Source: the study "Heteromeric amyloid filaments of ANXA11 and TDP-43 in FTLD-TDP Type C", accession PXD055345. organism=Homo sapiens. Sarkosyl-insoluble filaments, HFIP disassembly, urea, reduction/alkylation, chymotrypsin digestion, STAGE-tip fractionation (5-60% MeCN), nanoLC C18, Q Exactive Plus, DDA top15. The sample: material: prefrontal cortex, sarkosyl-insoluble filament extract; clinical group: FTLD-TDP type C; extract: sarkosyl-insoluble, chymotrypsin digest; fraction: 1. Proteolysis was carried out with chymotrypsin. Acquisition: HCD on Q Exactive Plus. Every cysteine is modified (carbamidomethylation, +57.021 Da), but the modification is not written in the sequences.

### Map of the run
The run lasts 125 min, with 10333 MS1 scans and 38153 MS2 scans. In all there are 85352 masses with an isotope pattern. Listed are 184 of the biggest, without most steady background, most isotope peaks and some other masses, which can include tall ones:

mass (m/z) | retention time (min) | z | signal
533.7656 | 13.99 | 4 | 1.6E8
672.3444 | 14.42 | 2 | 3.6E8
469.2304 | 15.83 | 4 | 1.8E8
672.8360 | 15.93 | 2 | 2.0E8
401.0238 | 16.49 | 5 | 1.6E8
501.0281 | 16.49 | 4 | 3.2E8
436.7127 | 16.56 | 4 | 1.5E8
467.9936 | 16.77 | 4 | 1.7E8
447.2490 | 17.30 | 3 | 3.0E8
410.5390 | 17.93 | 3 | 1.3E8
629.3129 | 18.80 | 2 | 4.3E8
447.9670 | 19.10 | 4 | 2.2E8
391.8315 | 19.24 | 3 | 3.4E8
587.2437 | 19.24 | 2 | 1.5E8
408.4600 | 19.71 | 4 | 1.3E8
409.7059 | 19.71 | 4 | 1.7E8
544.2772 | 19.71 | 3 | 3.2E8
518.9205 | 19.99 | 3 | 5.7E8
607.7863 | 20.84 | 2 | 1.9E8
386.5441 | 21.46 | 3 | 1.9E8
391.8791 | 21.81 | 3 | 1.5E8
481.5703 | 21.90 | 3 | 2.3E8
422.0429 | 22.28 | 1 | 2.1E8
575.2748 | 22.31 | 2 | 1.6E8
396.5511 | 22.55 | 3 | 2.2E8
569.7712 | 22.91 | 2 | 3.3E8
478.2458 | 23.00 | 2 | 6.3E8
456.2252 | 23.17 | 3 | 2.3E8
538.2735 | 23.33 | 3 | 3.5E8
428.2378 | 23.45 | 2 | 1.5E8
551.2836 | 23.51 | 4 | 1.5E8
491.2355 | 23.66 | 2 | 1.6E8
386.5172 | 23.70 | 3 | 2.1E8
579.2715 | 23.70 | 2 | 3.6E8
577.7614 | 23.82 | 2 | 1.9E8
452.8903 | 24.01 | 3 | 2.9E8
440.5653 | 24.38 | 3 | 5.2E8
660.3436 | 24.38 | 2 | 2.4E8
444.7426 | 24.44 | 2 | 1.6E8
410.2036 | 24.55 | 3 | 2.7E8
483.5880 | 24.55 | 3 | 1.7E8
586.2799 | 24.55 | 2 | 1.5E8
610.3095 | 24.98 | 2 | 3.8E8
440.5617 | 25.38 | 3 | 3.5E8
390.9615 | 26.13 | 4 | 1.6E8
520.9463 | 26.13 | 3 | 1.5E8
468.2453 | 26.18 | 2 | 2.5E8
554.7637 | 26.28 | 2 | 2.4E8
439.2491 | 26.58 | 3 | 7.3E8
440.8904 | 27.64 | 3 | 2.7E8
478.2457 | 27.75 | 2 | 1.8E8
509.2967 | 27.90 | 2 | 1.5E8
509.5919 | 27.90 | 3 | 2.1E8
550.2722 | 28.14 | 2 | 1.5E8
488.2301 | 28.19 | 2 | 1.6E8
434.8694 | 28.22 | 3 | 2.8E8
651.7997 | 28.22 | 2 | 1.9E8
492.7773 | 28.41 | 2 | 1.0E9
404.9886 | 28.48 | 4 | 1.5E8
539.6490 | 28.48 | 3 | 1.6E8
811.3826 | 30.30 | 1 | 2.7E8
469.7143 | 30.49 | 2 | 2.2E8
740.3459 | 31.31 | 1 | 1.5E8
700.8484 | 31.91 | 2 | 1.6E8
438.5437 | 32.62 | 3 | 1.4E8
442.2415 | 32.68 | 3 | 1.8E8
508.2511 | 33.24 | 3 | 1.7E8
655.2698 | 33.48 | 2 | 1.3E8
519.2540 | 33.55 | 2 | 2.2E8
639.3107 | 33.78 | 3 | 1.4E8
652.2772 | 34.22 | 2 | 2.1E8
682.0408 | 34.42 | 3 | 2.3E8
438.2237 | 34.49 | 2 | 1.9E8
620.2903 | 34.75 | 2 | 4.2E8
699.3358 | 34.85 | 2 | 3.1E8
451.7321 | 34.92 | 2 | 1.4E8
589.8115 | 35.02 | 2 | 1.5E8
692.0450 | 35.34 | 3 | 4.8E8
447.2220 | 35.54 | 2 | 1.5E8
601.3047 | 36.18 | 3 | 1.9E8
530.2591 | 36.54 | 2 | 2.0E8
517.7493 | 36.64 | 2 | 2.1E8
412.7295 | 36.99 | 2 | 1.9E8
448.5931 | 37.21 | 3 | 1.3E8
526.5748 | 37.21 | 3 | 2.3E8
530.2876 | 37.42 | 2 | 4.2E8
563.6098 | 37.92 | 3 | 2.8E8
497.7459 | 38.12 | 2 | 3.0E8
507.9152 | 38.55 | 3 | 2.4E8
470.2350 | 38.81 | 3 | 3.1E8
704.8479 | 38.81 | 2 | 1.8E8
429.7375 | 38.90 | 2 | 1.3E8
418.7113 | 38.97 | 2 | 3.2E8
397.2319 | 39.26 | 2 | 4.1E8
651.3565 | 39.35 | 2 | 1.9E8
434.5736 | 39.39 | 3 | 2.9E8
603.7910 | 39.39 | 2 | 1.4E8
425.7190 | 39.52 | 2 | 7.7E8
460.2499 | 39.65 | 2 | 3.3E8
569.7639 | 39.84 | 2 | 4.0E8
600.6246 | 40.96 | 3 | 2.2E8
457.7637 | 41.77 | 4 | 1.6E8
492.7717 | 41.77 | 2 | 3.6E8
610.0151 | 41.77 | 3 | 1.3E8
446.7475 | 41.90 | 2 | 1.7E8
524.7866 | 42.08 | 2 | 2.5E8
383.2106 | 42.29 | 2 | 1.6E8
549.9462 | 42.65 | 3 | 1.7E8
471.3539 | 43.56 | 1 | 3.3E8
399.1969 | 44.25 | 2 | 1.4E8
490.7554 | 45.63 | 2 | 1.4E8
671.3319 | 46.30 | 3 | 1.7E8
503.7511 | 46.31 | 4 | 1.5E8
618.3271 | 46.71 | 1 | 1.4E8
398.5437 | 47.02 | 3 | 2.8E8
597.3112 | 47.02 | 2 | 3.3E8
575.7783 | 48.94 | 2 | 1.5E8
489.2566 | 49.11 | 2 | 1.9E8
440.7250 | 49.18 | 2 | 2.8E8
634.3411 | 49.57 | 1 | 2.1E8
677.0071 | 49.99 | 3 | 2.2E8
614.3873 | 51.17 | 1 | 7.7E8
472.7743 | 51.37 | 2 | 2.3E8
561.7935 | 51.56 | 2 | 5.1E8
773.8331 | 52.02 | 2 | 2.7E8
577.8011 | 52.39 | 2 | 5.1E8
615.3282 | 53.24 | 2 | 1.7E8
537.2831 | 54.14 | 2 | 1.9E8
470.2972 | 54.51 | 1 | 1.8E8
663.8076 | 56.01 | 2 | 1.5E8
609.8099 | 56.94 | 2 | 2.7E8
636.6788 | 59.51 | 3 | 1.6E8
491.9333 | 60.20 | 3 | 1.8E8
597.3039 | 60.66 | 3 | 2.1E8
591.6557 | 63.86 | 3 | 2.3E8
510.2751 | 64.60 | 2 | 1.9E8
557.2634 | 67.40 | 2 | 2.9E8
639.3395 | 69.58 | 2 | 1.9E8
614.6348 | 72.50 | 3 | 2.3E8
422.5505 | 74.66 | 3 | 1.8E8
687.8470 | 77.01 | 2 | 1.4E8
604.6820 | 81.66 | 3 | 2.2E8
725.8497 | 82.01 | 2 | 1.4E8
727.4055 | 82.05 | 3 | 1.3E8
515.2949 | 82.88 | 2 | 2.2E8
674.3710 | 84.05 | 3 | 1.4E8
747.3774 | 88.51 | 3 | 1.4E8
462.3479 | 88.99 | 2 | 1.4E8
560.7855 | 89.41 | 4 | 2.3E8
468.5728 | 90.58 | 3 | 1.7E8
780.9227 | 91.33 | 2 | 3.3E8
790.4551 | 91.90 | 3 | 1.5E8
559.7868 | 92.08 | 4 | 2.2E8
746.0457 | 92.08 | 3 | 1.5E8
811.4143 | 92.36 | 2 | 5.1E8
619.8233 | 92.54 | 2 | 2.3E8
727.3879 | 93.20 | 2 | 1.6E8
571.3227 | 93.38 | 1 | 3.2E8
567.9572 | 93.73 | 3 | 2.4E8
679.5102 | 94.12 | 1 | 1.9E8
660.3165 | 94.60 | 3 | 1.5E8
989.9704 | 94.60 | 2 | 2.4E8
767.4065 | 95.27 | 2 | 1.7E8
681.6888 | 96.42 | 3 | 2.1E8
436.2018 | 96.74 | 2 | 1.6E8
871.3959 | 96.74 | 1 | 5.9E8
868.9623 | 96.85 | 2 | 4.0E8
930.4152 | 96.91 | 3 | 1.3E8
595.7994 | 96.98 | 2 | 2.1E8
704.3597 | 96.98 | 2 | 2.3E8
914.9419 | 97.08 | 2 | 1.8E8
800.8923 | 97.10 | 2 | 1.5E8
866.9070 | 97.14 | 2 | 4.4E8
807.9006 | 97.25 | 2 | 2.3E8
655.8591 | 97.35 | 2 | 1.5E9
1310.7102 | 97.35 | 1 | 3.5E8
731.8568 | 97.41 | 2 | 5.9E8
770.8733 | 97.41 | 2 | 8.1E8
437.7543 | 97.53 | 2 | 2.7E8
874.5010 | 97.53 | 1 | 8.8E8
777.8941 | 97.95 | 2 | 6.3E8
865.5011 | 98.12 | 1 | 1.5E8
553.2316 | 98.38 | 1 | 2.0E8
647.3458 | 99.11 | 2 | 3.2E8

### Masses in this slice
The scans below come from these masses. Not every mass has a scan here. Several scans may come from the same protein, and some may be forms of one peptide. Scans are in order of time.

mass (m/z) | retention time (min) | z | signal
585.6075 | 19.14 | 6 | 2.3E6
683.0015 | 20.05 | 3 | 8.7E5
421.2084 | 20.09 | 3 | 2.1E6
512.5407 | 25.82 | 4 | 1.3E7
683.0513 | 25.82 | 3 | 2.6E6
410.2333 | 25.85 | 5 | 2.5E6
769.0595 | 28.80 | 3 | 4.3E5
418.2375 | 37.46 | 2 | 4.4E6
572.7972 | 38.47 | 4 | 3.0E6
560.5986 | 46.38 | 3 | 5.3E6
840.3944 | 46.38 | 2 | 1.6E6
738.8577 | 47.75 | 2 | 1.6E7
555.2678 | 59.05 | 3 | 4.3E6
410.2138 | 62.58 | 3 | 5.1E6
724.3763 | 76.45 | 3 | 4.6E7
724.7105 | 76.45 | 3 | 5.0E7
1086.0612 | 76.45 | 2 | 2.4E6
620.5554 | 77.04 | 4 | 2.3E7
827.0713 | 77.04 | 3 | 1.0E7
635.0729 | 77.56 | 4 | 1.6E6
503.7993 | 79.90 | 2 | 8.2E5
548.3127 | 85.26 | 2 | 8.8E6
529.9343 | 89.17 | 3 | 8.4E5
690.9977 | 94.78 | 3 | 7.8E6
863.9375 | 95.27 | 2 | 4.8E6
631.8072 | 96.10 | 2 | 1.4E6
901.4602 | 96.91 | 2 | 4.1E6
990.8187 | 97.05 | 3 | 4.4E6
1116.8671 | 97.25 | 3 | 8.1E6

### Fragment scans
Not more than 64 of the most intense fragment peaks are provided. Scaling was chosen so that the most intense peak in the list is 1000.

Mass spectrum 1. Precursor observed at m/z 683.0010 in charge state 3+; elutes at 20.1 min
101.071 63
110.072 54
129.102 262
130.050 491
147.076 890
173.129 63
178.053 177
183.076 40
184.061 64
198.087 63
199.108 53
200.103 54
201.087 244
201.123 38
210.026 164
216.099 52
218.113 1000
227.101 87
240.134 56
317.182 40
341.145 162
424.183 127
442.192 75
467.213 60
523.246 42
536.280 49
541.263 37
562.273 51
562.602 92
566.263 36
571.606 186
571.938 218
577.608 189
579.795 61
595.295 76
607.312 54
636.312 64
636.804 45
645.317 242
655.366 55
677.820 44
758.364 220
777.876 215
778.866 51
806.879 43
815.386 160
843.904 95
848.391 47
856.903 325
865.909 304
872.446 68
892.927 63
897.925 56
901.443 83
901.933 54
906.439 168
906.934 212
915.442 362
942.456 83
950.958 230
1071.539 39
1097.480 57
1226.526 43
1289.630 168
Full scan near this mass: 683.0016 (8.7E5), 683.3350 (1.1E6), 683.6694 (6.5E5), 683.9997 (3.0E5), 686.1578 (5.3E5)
Ranked matches:
* KKERNTDQASMPENTVAQ: 0.99
Peak identities: imm Q (101.071), b2++ (129.102), y1-NH3 (130.050), y1 (147.076), int. TV-CO (173.129), int. NT-H2O (198.087), int. PE-CO (199.108), y2-H2O (200.103), y2-NH3 (201.087), int. TV (201.123), int. NT (216.099), y2 (218.113), int. PE (227.101), y3 (317.182), int. PEN (341.145), int. PENT (442.192), b9++ (536.280), int. PENTV (541.263), b10++ (579.795), b11-H2O++ (636.312), b11-NH3++ (636.804), b11++ (645.317), y7 (758.364), b14-NH3++ (806.879), b14++ (815.386), b15-H2O++ (856.903), b15++ (865.909), b16-H2O++ (906.439), b16-NH3++ (906.934), b16++ (915.442), b17-NH3++ (942.456), b17++ (950.958), b11 (1289.630)

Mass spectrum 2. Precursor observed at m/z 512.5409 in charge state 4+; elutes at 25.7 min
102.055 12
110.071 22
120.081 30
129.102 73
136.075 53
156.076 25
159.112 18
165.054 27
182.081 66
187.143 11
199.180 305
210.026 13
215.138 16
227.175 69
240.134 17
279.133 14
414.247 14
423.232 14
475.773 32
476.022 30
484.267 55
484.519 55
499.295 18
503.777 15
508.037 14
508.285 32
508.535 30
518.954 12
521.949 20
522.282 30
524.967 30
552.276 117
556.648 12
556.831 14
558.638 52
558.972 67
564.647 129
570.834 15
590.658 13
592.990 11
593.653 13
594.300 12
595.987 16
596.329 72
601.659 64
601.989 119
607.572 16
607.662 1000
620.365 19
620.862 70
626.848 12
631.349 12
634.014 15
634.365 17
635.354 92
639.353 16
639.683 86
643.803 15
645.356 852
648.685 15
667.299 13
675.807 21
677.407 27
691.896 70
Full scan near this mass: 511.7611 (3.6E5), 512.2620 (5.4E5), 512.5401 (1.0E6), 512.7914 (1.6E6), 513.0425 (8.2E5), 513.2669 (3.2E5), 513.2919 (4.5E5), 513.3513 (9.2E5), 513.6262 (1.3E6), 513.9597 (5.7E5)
Ranked matches:
* LLEKSRAVRQAKDERTF: 0.90
Peak identities: imm E (102.055), imm F (120.081), a2 (199.180), b2 (227.175), int. SRAV (414.247), y3 (423.232), y16++++ (484.267), y16++++ iso1 (484.519), b13+++ (499.295), precursor-H2O++++ (508.037), precursor-NH3++++ (508.285), precursor-NH3++++ iso1 (508.535), y13+++ (521.949), y13+++ iso1 (522.282), y4 (552.276), y14+++ (564.647), y15+++ (607.662), y16+++ (645.356), y5 (667.299)

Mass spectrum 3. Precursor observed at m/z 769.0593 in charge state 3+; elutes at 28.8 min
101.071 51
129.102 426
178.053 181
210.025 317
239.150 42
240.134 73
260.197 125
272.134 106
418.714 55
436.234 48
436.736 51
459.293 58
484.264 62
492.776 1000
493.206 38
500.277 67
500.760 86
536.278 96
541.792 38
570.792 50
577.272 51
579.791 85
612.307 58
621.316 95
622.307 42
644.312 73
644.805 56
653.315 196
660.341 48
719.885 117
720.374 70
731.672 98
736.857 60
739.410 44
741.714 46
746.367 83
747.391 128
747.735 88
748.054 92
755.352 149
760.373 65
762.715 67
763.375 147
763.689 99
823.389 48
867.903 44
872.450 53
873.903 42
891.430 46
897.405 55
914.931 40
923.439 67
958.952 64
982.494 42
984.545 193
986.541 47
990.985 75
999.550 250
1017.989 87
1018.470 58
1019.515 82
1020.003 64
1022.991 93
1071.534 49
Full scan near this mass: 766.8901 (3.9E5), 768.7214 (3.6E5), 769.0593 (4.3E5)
Ranked matches:
* KKERNTDQASM[+15.9949]PENTVAQKL isolated at M+1: 0.99
Peak identities: imm Q (101.071), b2++ (129.102), y2 (260.197), b7++ (436.736), y4 (459.293), y9++ (500.277), b8++ (500.760), b9++ (536.278), b10-H2O++ (570.792), b10++ (579.791), b11-H2O++ (644.312), b11-NH3++ (644.805), b11++ (653.315), b6-H2O (739.410), precursor-CH4SO+++ (747.391), precursor-H2O+++ (762.715), b14++ (823.389), b7 (872.450), b15++ (873.903), b16-NH3++ (914.931), b16++ (923.439), b17++ (958.952), b8-H2O (982.494), y9 (999.550), b18++ (1022.991), b9 (1071.534)

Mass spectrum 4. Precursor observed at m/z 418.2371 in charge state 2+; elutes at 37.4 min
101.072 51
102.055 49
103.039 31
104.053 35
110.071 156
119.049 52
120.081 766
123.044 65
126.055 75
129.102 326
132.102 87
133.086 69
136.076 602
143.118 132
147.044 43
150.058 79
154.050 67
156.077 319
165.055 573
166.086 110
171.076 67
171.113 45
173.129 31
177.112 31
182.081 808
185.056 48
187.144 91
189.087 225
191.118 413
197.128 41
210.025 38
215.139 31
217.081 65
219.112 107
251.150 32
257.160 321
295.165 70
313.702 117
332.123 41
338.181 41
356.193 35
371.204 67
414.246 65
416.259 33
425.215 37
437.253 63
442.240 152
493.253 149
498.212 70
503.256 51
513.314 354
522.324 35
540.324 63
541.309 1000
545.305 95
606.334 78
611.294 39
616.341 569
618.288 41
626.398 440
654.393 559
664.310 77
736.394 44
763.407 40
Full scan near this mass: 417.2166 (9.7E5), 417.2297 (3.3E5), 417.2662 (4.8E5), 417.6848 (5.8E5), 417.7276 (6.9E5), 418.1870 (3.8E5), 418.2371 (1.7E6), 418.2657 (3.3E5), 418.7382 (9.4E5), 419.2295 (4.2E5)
Ranked matches:
* VDRAVIY: 0.99
Peak identities: imm Y (136.076), y1 (182.081), y2 (295.165), b3 (371.204), a4 (414.246), b4-NH3 (425.215), b4 (442.240), a5 (513.314), b5 (541.309), a6 (626.398), b6 (654.393), y6 (736.394)

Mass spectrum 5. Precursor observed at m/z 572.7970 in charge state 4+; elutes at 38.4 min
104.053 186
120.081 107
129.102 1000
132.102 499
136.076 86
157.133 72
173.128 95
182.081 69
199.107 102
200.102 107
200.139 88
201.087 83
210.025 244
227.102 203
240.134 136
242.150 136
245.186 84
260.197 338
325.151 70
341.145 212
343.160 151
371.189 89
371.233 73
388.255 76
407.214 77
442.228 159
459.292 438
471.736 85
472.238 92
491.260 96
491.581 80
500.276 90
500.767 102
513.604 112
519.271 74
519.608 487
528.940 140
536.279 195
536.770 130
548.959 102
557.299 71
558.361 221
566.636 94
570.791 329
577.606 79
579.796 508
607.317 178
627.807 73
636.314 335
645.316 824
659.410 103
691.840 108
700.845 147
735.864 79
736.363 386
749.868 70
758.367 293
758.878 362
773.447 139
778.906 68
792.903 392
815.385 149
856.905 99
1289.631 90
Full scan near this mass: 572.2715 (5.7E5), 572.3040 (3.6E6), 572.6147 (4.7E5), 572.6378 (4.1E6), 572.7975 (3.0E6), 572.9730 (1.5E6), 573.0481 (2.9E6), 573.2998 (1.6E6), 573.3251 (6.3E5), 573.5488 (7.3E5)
Compared with scan 1, this peptide measures about 241.18 Da heavier. Shared peaks include that scan's b2++, b9++, b10++, b11, b11++ and b14++. Moved by the same mass: that scan's y1 to 388.255 (y3 here), y2 to 459.292 (y4 here), y3 to 558.361 (y5 here).
Ranked matches:
* KKERNTDQASMPENTVAQKL: 0.99
Peak identities: imm M (104.053), b2++ (129.102), y1 (132.102), int. PE-CO (199.107), int. QA (200.102), int. PE (227.102), y2 (260.197), int. PEN (341.145), y3-NH3 (371.233), y3 (388.255), y4 (459.292), y9++ (500.276), b8++ (500.767), b9++ (536.279), y5 (558.361), b10-H2O++ (570.791), b15+++ (577.606), b10++ (579.796), b11-H2O++ (636.314), b11++ (645.316), y6 (659.410), b13++ (758.367), y7 (773.447), b14++ (815.385), b15-H2O++ (856.905), b11 (1289.631)

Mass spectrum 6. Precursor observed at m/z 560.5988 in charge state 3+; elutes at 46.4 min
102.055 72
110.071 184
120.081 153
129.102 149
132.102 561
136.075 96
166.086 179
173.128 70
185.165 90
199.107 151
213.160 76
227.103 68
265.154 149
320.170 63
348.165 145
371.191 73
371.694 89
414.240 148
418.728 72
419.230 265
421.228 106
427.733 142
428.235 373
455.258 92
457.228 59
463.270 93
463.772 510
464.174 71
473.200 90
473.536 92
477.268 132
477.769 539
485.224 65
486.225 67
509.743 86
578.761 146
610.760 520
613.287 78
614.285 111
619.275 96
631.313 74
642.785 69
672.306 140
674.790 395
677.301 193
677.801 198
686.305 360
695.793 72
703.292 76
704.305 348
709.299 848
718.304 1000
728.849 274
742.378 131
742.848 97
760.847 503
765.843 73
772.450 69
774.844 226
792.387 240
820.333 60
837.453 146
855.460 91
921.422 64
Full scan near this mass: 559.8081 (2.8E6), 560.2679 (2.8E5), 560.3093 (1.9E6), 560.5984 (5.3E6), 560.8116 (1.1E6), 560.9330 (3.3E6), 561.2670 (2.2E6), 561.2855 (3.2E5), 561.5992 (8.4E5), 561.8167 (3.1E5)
Ranked matches:
* RCM[+15.9949]LQDREDQSIL: 0.99
Peak identities: imm E (102.055), y1 (132.102), b3 (464.174), b9++ (610.760), b10++ (674.790), b11-H2O++ (709.299), b11++ (718.304), b12-H2O++ (765.843), b12++ (774.844)

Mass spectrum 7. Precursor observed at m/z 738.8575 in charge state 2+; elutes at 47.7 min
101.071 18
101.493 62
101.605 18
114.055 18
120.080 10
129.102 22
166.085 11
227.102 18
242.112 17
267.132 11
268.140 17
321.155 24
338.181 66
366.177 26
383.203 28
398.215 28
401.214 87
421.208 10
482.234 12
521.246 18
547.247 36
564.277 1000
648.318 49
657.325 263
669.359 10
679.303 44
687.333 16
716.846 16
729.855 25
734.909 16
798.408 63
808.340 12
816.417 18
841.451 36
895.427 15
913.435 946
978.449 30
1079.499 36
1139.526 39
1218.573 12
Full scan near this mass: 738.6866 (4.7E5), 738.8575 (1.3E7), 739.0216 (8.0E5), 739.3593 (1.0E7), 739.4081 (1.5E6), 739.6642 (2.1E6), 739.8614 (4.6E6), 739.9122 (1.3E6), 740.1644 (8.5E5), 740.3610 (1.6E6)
Ranked matches:
* [+42.0106]-AQRTGLEDPERY: 0.99
Peak identities: imm Q (101.071), b1 (114.055), int. PE (227.102), b2 (242.112), y2-NH3 (321.155), y2 (338.181), int. PER (383.203), b3 (398.215), b4-NH3 (482.234), y4-NH3 (547.247), y4 (564.277), b11++ (648.318), b6 (669.359), y5 (679.303), precursor-H2O++ (729.855), b7 (798.408), y6 (808.340), b8-H2O (895.427), b8 (913.435), y8 (978.449), y9 (1079.499), b10 (1139.526), y10-NH3 (1218.573)

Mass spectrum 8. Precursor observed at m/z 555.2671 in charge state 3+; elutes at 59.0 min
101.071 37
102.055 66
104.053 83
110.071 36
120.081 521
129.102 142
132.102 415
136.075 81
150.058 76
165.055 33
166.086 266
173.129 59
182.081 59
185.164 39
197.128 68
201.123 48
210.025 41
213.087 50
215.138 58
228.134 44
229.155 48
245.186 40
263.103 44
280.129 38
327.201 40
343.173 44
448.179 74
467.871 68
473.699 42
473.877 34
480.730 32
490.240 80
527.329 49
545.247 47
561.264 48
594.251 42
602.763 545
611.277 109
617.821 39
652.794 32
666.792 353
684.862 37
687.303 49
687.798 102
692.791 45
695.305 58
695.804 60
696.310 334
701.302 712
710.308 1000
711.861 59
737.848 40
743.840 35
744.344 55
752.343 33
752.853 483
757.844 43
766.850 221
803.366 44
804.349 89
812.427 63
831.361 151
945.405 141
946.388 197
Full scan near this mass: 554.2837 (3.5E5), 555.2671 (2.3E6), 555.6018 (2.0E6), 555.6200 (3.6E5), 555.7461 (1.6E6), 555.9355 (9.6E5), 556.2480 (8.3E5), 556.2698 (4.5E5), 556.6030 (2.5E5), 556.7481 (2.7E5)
Against scan 6, this peptide measures about 16.00 Da lighter. The peaks in common include that scan's y1. Shifted by that mass, divided by the ion's charge: scan 6's b3 to 448.179, b9++ to 602.763, b10++ to 666.792, b11++ to 710.308, b12++ to 766.850.
Ranked matches:
* RCMLQDREDQSIL: 0.99
Peak identities: imm Q (101.071), imm E (102.055), imm M (104.053), y1 (132.102), int. SI-CO (173.129), int. SI (201.123), y2 (245.186), b3 (448.179), b7++ (480.730), b8++ (545.247), b4 (561.264), b9-NH3++ (594.251), b9++ (602.763), b10++ (666.792), b11-H2O++ (701.302), b11++ (710.308), b12-H2O++ (757.844), b12++ (766.850), b6 (804.349)

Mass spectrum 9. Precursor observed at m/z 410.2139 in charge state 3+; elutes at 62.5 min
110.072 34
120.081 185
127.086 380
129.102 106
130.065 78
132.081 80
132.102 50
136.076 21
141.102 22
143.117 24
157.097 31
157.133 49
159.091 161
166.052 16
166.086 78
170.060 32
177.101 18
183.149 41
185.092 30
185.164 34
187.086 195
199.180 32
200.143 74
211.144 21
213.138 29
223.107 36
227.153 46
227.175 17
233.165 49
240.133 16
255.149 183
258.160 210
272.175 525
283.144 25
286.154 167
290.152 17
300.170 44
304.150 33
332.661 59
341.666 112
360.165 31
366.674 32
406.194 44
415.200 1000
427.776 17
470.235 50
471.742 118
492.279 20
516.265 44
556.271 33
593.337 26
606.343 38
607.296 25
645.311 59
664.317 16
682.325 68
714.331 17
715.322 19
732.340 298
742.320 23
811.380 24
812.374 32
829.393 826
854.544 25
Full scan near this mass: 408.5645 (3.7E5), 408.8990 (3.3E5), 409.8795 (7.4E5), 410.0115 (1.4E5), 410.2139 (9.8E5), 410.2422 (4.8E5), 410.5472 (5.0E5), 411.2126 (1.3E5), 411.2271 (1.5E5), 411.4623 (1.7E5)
Ranked matches:
* VWIPSERHGF isolated at M+1: 0.99
Peak identities: imm H (110.072), imm F (120.081), int. PS-CO (157.097), imm W (159.091), y1 (166.086), int. IP-CO (183.149), int. PS (185.092), int. IP (211.144), y2 (223.107), a2 (258.160), int. WI-CO (272.175), b2 (286.154), int. WI (300.170), y3 (360.165), y6++ (366.674), y7-H2O++ (406.194), y7++ (415.200), int. PSER (470.235), y8++ (471.742), y4 (516.265), y9-NH3++ (556.271), int. PSERH (607.296), y5 (645.311), int. PSERHG (664.317), y6-H2O (714.331), y6 (732.340), y7-H2O (811.380), y7-NH3 (812.374), y7 (829.393)

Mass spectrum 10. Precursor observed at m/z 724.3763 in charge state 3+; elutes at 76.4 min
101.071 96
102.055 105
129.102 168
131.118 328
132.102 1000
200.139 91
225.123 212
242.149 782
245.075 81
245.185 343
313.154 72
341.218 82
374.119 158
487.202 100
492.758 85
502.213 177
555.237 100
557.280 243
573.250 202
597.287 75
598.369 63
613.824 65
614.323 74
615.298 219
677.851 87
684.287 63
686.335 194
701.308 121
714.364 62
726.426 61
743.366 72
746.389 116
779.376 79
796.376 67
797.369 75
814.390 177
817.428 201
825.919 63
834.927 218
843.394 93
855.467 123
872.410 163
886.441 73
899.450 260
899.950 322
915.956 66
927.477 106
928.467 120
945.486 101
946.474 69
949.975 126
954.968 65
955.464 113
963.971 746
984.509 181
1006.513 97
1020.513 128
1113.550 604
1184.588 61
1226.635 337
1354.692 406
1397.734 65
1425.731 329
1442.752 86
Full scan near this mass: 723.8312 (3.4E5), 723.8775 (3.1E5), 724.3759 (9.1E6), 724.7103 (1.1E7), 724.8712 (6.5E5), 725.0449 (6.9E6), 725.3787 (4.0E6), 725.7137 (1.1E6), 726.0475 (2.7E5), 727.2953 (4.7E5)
Ranked matches:
* LQVTRQEEELQAKDEELL: 0.99
Peak identities: imm Q (101.071), imm E (102.055), y1 (132.102), int. AK (200.139), b2-NH3 (225.123), b2 (242.149), int. DE (245.075), y2 (245.185), b3 (341.218), int. DEE (374.119), int. DEEL (487.202), b8++ (492.758), int. KDEE (502.213), b9++ (557.280), b5 (598.369), b10++ (613.824), b10++ iso1 (614.323), b11++ (677.851), b6 (726.426), y6 (746.389), y7 (817.428), b14-H2O++ (825.919), b14++ (834.927), b7 (855.467), b15++ (899.450), b15++ iso1 (899.950), y15++ (915.956), y8-H2O (927.477), y8-NH3 (928.467), y8 (945.486), b16-H2O++ (954.968), b16-NH3++ (955.464), b16++ (963.971), b8 (984.509), b17++ (1020.513), b9 (1113.550), b10 (1226.635), b11 (1354.692), a12 (1397.734), b12 (1425.731)

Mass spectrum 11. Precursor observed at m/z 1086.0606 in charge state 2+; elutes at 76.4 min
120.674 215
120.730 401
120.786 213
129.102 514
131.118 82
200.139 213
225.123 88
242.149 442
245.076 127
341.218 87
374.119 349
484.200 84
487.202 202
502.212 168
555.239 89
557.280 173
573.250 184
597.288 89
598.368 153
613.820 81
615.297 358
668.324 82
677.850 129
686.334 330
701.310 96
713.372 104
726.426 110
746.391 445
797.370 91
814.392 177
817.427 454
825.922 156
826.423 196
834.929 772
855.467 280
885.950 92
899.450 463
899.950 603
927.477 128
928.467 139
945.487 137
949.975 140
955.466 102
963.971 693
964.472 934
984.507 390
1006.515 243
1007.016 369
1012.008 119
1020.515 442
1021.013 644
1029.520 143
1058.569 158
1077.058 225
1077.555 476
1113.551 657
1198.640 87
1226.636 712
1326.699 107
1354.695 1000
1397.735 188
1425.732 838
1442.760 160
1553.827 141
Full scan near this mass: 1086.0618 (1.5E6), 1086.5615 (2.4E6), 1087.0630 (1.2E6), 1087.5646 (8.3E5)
The same neutral mass as scan 10, in a different charge state and at about the same time. The peaks in common include scan 10's b12, b14++, b15++, b16++, b17++, y6, y7 and y8.
Ranked matches:
* LQVTRQEEELQAKDEELL: 0.99
Peak identities: int. AK (200.139), b2-NH3 (225.123), b2 (242.149), int. DE (245.076), b3 (341.218), int. DEE (374.119), int. DEEL (487.202), int. KDEE (502.212), b9++ (557.280), b5 (598.368), b10++ (613.820), b11++ (677.850), b12++ (713.372), b6 (726.426), y6 (746.391), y7 (817.427), b14-H2O++ (825.922), b14-NH3++ (826.423), b14++ (834.929), b7 (855.467), b15++ (899.450), b15++ iso1 (899.950), y8-H2O (927.477), y8-NH3 (928.467), y8 (945.487), b16-NH3++ (955.466), b16++ (963.971), b16++ iso1 (964.472), b8 (984.507), b17-NH3++ (1012.008), b17++ (1020.515), y17-NH3++ (1021.013), y17++ (1029.520), y9 (1058.569), precursor-H2O++ (1077.058), precursor-NH3++ (1077.555), b9 (1113.551), a10 (1198.640), b10 (1226.636), a11 (1326.699), b11 (1354.695), a12 (1397.735), b12 (1425.732), b13 (1553.827)

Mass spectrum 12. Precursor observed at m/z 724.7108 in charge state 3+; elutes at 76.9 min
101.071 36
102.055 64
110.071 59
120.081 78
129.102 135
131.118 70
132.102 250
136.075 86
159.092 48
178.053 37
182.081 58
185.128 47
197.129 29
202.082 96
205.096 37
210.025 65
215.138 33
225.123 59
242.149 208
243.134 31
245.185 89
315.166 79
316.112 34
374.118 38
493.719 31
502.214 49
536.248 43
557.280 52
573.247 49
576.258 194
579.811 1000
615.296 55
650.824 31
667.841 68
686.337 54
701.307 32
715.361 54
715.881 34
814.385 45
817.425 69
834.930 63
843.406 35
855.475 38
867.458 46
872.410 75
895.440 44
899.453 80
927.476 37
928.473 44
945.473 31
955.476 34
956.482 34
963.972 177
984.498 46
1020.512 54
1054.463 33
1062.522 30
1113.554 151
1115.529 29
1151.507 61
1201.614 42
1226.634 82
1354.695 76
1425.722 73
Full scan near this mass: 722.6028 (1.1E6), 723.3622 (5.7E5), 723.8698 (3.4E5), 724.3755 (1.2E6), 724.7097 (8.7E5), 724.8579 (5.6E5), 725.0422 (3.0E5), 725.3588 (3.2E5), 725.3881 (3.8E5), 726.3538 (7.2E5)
Ranked matches:
* LQVTRQEEELQAKDEELL isolated at M+1: 0.99
Peak identities: imm Q (101.071), imm E (102.055), y1 (132.102), b2-NH3 (225.123), b2 (242.149), y2 (245.185), int. AKD (315.166), int. DEE (374.118), int. KDEE (502.214), b9++ (557.280), y7 (817.425), b14++ (834.930), b7 (855.475), b15++ (899.453), y8-H2O (927.476), y8-H2O iso1 (928.473), y16-H2O++ (956.482), b16++ (963.972), b8 (984.498), b17++ (1020.512), b9 (1113.554), b10 (1226.634), b11 (1354.695), b12 (1425.722)

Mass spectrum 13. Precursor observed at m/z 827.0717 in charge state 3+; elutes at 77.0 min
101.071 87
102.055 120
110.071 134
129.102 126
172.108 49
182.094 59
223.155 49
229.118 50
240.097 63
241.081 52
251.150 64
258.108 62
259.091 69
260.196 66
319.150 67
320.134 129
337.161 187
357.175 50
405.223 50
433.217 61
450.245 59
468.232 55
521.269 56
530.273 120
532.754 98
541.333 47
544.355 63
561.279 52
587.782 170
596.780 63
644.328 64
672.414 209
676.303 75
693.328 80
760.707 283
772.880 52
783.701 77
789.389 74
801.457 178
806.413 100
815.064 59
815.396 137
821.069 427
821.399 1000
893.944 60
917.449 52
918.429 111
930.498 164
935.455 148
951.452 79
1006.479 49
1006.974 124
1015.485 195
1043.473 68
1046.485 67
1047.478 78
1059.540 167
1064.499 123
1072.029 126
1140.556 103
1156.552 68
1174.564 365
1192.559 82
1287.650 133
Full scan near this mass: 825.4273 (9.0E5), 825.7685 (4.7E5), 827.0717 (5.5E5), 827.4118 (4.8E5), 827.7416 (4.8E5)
Ranked matches:
* QAHIQDLEEQLDEEEGARQKL: 0.99
Peak identities: a1 (101.071), imm E (102.055), imm H (110.071), a2 (172.108), b2-H2O (182.094), int. HI-CO (223.155), int. DL (229.118), int. EQ-H2O (240.097), int. EE-H2O (241.081), int. HI (251.150), int. EQ (258.108), int. EE (259.091), y2 (260.196), b3-H2O (319.150), b3-NH3 (320.134), b3 (337.161), int. IQD (357.175), b4-NH3 (433.217), b4 (450.245), b8++ (468.232), y9-H2O++ (521.269), y9++ (530.273), b9++ (532.754), y4 (544.355), b5-NH3 (561.279), y10++ (587.782), b10++ (596.780), y11++ (644.328), y6 (672.414), b6-NH3 (676.303), b6 (693.328), y19+++ (760.707), y13++ (772.880), b7-NH3 (789.389), y7 (801.457), b7 (806.413), precursor-H2O+++ (821.069), precursor-NH3+++ (821.399), y15++ (893.944), b8-H2O (917.449), b8-NH3 (918.429), y8 (930.498), b8 (935.455), y16++ (951.452), y17-H2O++ (1006.479), y17-NH3++ (1006.974), y17++ (1015.485), b18++ (1046.485), b9-NH3 (1047.478), y9 (1059.540), b9 (1064.499), y18++ (1072.029), y19++ (1140.556), y10-H2O (1156.552), y10 (1174.564), b10 (1192.559), y11 (1287.650)

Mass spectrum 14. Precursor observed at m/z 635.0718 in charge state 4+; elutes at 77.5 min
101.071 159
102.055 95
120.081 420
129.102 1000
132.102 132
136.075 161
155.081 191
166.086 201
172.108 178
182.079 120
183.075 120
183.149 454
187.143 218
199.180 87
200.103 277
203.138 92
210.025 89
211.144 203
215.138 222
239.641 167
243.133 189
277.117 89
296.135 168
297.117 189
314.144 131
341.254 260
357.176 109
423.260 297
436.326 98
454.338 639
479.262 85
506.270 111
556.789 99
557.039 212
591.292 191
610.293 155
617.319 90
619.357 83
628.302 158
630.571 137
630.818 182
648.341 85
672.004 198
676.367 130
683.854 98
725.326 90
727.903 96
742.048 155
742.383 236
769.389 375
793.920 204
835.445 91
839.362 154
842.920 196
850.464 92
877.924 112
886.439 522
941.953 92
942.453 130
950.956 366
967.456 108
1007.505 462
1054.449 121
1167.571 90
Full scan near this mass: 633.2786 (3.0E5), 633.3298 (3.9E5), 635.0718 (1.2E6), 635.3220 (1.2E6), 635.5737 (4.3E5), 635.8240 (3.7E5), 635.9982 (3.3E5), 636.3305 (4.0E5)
Ranked matches:
* QANPILESFGNAKTVKNDNSSRF: 0.99
Peak identities: a1 (101.071), imm E (102.055), imm F (120.081), y1 (166.086), a2 (172.108), b2-NH3 (183.075), int. PI-CO (183.149), b2 (200.103), int. PI (211.144), int. LE-CO (215.138), int. LE (243.133), b3-H2O (296.135), b3-NH3 (297.117), b3 (314.144), b5-H2O (506.270), y20++++ (556.789), y20++++ iso1 (557.039), y16+++ (591.292), y5 (610.293), b6-H2O (619.357), precursor-H2O++++ (630.571), precursor-NH3++++ (630.818), y11++ (648.341), y18+++ (672.004), y12++ (683.854), y6 (725.326), y20+++ (742.048), y20+++ iso1 (742.383), y14++ (769.389), y7 (839.362), y15++ (842.920), y16-NH3++ (877.924), y16++ (886.439), y17-H2O++ (941.953), y17-NH3++ (942.453), y17++ (950.956), y8 (967.456), y18++ (1007.505), y10 (1167.571)

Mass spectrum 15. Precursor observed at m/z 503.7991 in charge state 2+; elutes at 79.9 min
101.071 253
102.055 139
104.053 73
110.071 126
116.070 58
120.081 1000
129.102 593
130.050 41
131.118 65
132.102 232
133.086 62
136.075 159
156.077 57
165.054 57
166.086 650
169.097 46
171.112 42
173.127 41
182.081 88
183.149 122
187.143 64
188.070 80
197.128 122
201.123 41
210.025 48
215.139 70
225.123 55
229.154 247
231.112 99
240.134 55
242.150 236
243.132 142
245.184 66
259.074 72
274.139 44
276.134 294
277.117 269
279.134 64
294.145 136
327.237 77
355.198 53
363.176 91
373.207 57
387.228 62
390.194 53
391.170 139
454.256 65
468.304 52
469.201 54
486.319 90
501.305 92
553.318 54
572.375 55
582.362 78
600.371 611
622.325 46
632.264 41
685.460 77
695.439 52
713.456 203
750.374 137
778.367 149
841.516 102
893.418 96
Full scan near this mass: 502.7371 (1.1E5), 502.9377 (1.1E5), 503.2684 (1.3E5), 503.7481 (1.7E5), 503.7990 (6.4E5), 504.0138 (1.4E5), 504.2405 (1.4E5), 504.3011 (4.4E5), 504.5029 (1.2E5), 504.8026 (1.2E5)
Ranked matches:
* KVVSSVLQF: 0.99
Peak identities: imm Q (101.071), imm F (120.081), y1 (166.086), b5-H2O++ (242.150), int. VSS (274.139), y2-H2O (276.134), y2-NH3 (277.117), y2 (294.145), b3 (327.237), int. VVSS (373.207), b5 (501.305), a6 (572.375), b6-H2O (582.362), b6 (600.371), a7 (685.460), b7-H2O (695.439), b7 (713.456), b8 (841.516)

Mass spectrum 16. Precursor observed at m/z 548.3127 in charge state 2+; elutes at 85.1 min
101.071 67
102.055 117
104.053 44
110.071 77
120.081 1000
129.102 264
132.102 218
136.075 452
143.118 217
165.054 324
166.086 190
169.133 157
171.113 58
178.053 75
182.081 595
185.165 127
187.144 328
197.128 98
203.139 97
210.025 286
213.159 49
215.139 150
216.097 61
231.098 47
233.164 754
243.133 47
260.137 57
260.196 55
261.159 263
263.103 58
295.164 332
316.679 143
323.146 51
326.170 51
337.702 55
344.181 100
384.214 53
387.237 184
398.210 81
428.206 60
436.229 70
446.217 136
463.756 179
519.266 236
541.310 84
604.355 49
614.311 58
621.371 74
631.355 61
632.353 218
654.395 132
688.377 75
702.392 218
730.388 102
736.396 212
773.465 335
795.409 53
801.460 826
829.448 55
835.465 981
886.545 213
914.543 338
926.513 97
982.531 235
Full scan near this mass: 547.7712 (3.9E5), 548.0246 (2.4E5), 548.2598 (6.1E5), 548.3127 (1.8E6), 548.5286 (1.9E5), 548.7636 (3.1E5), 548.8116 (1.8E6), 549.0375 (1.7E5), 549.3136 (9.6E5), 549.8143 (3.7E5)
Compared with scan 4, the neutral mass is about 260.15 Da heavier. The peaks in common include scan 4's y1, y2 and y6. Shifted by that mass: scan 4's b3 to 631.355 (b5 here), b4 to 702.392 (b6 here), b5 to 801.460 (b7 here), b6 to 914.543 (b8 here).
Ranked matches:
* LFVDRAVIY: 0.99
Peak identities: imm F (120.081), imm Y (136.075), int. AV-CO (143.118), int. AV (171.113), y1 (182.081), int. VI-CO (185.165), int. VI (213.159), a2 (233.164), b2 (261.159), y2 (295.164), y5 (621.371), b5 (631.355), b6 (702.392), y6 (736.396), a7 (773.465), b7 (801.460), y7 (835.465), a8 (886.545), b8 (914.543), y8 (982.531)

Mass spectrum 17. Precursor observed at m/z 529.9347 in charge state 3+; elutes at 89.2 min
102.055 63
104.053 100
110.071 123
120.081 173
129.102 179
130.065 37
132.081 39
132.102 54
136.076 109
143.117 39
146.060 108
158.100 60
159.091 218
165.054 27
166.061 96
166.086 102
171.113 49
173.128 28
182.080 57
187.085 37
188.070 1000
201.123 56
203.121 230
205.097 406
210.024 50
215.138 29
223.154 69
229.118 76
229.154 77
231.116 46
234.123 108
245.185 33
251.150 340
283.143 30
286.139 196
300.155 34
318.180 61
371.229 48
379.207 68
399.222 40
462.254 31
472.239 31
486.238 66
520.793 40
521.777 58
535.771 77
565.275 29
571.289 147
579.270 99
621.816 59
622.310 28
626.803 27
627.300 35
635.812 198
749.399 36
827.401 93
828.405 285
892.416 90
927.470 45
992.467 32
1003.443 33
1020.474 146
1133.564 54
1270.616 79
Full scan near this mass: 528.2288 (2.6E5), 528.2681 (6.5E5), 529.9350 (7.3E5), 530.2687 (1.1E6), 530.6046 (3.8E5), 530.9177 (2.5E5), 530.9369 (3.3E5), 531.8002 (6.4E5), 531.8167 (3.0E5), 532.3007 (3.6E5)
Ranked matches:
* LHQSSDRFVAELW: 0.99
Peak identities: imm E (102.055), imm H (110.071), imm F (120.081), imm W (159.091), y1-H2O (187.085), y1 (205.097), a2 (223.154), b2 (251.150), int. VAE (300.155), y2 (318.180), b3 (379.207), b8++ (486.238), b9++ (535.771), b10++ (571.289), b11-H2O++ (626.803), b11-NH3++ (627.300), b11++ (635.812), b11 (1270.616)

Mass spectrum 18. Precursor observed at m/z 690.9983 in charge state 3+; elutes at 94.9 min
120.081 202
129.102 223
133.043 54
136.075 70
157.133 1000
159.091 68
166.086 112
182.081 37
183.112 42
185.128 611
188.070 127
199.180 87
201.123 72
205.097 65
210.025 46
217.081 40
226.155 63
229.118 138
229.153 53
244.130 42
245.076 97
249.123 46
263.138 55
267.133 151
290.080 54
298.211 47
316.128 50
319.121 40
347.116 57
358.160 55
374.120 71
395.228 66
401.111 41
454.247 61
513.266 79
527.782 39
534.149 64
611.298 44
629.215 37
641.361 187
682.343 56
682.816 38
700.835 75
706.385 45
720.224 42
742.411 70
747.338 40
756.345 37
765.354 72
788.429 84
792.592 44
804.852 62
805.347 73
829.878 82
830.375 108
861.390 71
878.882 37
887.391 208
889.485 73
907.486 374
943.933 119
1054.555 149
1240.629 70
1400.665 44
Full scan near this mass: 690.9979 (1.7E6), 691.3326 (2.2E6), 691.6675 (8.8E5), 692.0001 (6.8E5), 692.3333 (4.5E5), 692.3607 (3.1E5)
Ranked matches:
* ALLDEECWFPKATDKTF: 0.99
Peak identities: imm F (120.081), imm C(cam) (133.043), a2 (157.133), imm W (159.091), y1 (166.086), b2 (185.128), int. LD-CO (201.123), int. TD (217.081), int. PK (226.155), int. LD (229.118), int. DK (244.130), int. DE (245.076), y2-H2O (249.123), y2 (267.133), int. EC (290.080), b3 (298.211), int. CW-CO (319.121), int. CW (347.116), int. LDE (358.160), int. DEE (374.120), y3 (395.228), y8++ (454.247), int. PKATD (513.266), y9++ (527.782), int. DEEC (534.149), y5 (611.298), int. PKATDK (641.361), y6 (682.343), y11++ (700.835), y12-H2O++ (756.345), y12++ (765.354), y13++ (829.878), b14-NH3++ (830.375), y14-NH3++ (878.882), y14++ (887.391), y8 (907.486), y15++ (943.933), y9 (1054.555), y10 (1240.629), y11 (1400.665)

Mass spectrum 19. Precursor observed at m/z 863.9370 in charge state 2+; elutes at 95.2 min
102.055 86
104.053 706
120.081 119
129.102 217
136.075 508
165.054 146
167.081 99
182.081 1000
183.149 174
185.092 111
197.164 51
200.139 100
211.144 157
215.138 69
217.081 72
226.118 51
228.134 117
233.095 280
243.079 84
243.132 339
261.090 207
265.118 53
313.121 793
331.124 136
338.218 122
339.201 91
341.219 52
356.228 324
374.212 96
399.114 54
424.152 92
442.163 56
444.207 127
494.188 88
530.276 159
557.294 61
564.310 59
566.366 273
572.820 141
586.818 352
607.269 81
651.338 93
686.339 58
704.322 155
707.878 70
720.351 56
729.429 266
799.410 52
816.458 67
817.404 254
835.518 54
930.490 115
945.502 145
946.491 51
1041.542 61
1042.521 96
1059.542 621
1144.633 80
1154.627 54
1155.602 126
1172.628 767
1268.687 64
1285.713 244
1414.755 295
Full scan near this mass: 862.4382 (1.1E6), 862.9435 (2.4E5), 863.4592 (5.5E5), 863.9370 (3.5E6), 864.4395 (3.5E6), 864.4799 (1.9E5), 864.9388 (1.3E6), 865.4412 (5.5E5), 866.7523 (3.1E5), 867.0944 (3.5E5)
Ranked matches:
* KNLPIYSENIIEMY: 0.99
Peak identities: imm E (102.055), imm M (104.053), imm Y (136.075), y1 (182.081), int. LP-CO (183.149), int. NL-CO (200.139), int. LP (211.144), int. IE-CO (215.138), int. SE (217.081), b2-NH3 (226.118), int. NL (228.134), int. EM-CO (233.095), int. EM-H2O (243.079), int. IE (243.132), int. EM (261.090), y2 (313.121), int. SEN (331.124), b3-H2O (338.218), b3-NH3 (339.201), int. NII (341.219), b3 (356.228), y3-H2O (424.152), y3 (442.163), int. SENI (444.207), int. YSEN (494.188), b9++ (530.276), b5 (566.366), b10++ (586.818), int. PIYSEN (704.322), b12++ (707.878), b6 (729.429), b7 (816.458), b8 (945.502), b9-H2O (1041.542), b9-NH3 (1042.521), b9 (1059.542), a10 (1144.633), b10-H2O (1154.627), b10-NH3 (1155.602), b10 (1172.628), b11-NH3 (1268.687), b11 (1285.713), b12 (1414.755)

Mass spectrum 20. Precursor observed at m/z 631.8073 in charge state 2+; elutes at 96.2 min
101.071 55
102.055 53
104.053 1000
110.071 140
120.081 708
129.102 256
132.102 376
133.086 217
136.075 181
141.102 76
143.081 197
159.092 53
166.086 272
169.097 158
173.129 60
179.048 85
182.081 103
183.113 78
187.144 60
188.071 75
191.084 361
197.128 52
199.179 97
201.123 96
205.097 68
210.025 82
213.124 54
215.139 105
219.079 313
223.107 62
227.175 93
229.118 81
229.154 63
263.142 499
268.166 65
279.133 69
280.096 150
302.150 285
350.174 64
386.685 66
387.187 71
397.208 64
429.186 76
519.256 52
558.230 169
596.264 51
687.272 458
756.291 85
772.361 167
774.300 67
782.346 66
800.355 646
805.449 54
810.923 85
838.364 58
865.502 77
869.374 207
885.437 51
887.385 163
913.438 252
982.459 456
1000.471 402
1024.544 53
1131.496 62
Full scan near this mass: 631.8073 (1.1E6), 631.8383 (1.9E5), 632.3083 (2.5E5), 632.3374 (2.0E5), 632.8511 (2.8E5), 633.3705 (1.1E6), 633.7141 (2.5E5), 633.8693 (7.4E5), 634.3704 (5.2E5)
Ranked matches:
* GFSHEEILSML: 0.70
* GFSHEEIISML: 0.30
Peak identities for the first candidate: imm E (102.055), imm M (104.053), imm H (110.071), imm F (120.081), y1 (132.102), int. LS-CO (173.129), int. LS-H2O (183.113), int. SM-CO (191.084), int. IL-CO (199.179), int. LS (201.123), b2 (205.097), int. SM (219.079), int. IL (227.175), y2 (263.142), y3 (350.174), b4 (429.186), b5 (558.230), b6 (687.272), a7 (772.361), b7-H2O (782.346), b7 (800.355), b8 (913.438), b9-H2O (982.459), b9 (1000.471)

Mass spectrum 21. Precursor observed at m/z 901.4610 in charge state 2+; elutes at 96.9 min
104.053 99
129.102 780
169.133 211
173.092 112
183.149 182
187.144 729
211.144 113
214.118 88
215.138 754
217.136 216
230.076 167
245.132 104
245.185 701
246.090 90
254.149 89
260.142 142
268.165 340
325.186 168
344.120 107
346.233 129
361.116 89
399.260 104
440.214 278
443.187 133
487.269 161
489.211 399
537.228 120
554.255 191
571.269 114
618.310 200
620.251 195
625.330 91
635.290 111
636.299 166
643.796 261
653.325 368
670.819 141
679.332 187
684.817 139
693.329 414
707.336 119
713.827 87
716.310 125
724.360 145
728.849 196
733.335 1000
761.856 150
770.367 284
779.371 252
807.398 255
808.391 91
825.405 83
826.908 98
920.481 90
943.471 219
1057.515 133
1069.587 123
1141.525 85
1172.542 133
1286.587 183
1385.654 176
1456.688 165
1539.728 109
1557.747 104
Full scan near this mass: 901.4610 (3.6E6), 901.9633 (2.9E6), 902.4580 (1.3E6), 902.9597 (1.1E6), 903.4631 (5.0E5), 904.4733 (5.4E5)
Ranked matches:
* LMKNMDPLNDNVATLL: 0.99
Peak identities: imm M (104.053), int. AT (173.092), int. PL-CO (183.149), int. TL-CO (187.144), int. PL (211.144), int. NV (214.118), int. TL (215.138), a2 (217.136), int. ND (230.076), b2 (245.132), y2 (245.185), int. NM (246.090), int. MK (260.142), int. PLN (325.186), int. NDN (344.120), y3 (346.233), int. NMD (361.116), y4-H2O (399.260), int. DPLN (440.214), int. NDNV (443.187), b4 (487.269), int. KNMD (489.211), int. PLNDN (554.255), b5 (618.310), b11++ (643.796), int. PLNDNV (653.325), b12-NH3++ (684.817), b12++ (693.329), b6-NH3 (716.310), b13++ (728.849), b6 (733.335), b14-H2O++ (770.367), b14++ (779.371), b15-H2O++ (826.908), b8 (943.471), b9 (1057.515), y10 (1069.587), b10 (1172.542), b11 (1286.587), b12 (1385.654), b13 (1456.688), b14-H2O (1539.728), b14 (1557.747)

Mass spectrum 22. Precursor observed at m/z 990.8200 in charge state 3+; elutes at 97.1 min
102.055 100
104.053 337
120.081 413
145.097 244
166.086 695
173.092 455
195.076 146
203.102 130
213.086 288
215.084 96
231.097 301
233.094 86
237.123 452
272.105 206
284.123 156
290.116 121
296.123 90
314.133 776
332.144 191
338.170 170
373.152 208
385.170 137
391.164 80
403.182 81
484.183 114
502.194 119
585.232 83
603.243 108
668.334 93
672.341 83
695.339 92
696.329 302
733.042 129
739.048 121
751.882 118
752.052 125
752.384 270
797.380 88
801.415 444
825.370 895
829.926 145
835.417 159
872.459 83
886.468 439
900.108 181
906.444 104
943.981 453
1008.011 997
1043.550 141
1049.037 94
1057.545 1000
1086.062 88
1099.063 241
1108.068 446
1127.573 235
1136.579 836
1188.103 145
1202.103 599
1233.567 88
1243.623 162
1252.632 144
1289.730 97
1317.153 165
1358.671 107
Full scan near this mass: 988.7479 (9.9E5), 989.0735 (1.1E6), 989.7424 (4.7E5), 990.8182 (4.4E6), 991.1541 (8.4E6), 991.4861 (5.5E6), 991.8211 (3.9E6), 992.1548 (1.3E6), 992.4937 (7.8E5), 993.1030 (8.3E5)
Ranked matches:
* DSVSGLHEPPVDRIVGLDQVTGMTETAF: 0.99
Peak identities: imm E (102.055), imm M (104.053), imm F (120.081), int. TA-CO (145.097), y1 (166.086), int. TA (173.092), int. TE-CO (203.102), int. TE-H2O (213.086), int. MT-H2O (215.084), int. TE (231.097), int. MT (233.094), y2 (237.123), int. TGM-H2O (272.105), b3-H2O (284.123), int. TGM (290.116), int. TET-H2O (314.133), int. TET (332.144), y3 (338.170), int. TGMT (391.164), int. TETA (403.182), a7 (668.334), b13++ (695.339), b7 (696.329), b14++ (751.882), a8 (797.380), b15++ (801.415), b8 (825.370), b16++ (829.926), b17++ (886.468), b18++ (943.981), b19++ (1008.011), b20-NH3++ (1049.037), b20++ (1057.545), b21-H2O++ (1099.063), b21++ (1108.068), b22-H2O++ (1127.573), b22++ (1136.579), b23++ (1202.103), b12 (1233.567), b24-H2O++ (1243.623), b24++ (1252.632), b25++ (1317.153), b26-H2O++ (1358.671)

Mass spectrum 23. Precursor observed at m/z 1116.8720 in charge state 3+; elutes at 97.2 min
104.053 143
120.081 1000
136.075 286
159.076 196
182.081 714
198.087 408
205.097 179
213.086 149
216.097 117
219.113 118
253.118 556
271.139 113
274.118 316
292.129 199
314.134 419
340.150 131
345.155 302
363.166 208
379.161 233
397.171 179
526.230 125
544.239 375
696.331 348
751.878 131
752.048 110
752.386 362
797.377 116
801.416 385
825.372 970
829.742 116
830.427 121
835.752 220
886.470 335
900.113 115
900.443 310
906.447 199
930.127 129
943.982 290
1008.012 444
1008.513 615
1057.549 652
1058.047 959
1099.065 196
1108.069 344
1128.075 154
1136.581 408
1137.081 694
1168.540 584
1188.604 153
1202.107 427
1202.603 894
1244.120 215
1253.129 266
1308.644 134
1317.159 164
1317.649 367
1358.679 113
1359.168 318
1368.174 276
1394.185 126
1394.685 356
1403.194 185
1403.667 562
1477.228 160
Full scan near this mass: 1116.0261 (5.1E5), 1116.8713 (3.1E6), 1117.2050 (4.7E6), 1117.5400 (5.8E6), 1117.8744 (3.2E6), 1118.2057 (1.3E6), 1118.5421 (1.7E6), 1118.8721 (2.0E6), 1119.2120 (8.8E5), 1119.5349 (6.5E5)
Relative to scan 22, this peptide measures about 378.16 Da heavier. Recurring here: scan 22's b15++, b17++, b18++, b19++, b20++, b21++, b22++ and b23++. Moved by the same mass: scan 22's y1 to 544.239 (y5 here).
Ranked matches:
* DSVSGLHEPPVDRIVGLDQVTGMTETAFGSAY: 0.99
Peak identities: imm M (104.053), imm F (120.081), imm Y (136.075), int. TG (159.076), y1 (182.081), int. GSA-H2O (198.087), int. FG (205.097), int. GSA (216.097), int. AF (219.113), y2 (253.118), int. FGS-H2O (274.118), int. FGS (292.129), y3 (340.150), int. AFGS (363.166), y4-H2O (379.161), y4 (397.171), y5-H2O (526.230), y5 (544.239), b7 (696.331), b14++ (751.878), a8 (797.377), b15++ (801.416), b8 (825.372), b17++ (886.470), b18++ (943.982), b19++ (1008.012), b19++ iso1 (1008.513), b20++ (1057.549), b20++ iso1 (1058.047), b21-H2O++ (1099.065), b21++ (1108.069), b22-NH3++ (1128.075), b22++ (1136.581), b22++ iso1 (1137.081), b23++ (1202.107), b23++ iso1 (1202.603), b24-NH3++ (1244.120), b26-NH3++ (1359.168), b27-H2O++ (1394.185), b27-NH3++ (1394.685), b27++ (1403.194)

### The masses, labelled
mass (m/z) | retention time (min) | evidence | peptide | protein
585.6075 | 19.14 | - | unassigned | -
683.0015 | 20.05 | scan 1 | KKERNTDQASMPENTVAQ | MYH10
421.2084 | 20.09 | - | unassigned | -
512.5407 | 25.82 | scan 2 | LLEKSRAVRQAKDERTF | MYH10
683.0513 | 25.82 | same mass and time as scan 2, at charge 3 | LLEKSRAVRQAKDERTF | MYH10
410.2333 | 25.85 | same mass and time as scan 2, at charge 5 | LLEKSRAVRQAKDERTF | MYH10
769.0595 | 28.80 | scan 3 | KKERNTDQASM[+15.9949]PENTVAQKL isolated at M+1 | MYH10
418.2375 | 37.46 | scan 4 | VDRAVIY | MYH10
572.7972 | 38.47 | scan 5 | KKERNTDQASMPENTVAQKL | MYH10
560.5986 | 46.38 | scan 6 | RCM[+15.9949]LQDREDQSIL | MYH10
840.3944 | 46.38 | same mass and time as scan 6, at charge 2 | RCM[+15.9949]LQDREDQSIL | MYH10
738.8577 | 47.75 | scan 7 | [+42.0106]-AQRTGLEDPERY | MYH10
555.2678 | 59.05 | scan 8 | RCMLQDREDQSIL | MYH10
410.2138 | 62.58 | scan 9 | VWIPSERHGF isolated at M+1 | MYH10
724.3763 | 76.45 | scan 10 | LQVTRQEEELQAKDEELL | MYH10
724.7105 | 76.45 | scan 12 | LQVTRQEEELQAKDEELL isolated at M+1 | MYH10
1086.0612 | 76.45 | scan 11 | LQVTRQEEELQAKDEELL | MYH10
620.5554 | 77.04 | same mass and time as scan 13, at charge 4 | QAHIQDLEEQLDEEEGARQKL | MYH10
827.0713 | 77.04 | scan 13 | QAHIQDLEEQLDEEEGARQKL | MYH10
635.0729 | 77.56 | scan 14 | QANPILESFGNAKTVKNDNSSRF | MYH10
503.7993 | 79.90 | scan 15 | KVVSSVLQF | MYH10
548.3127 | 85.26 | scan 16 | LFVDRAVIY | MYH10
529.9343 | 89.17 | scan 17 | LHQSSDRFVAELW | MYH10
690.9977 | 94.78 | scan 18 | ALLDEECWFPKATDKTF | MYH10
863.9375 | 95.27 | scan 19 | KNLPIYSENIIEMY | MYH10
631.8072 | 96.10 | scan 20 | GFSHEEILSML (I or L uncertain) | MYH10 (or a close relative)
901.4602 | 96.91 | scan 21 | LMKNMDPLNDNVATLL | MYH10
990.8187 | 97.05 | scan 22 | DSVSGLHEPPVDRIVGLDQVTGMTETAF | a variant or close relative of MYH10
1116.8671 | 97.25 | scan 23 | DSVSGLHEPPVDRIVGLDQVTGMTETAFGSAY | a variant or close relative of MYH10

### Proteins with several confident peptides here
- Scans 1, 2, 3, 4, 5, 6, 7, 8, 9, 10, 11, 12, 13, 14, 15, 16, 17, 18, 19, 20, 21, 22 and 23: 19 peptides of Myosin-10 (MYH10, P35580) or of its close relatives.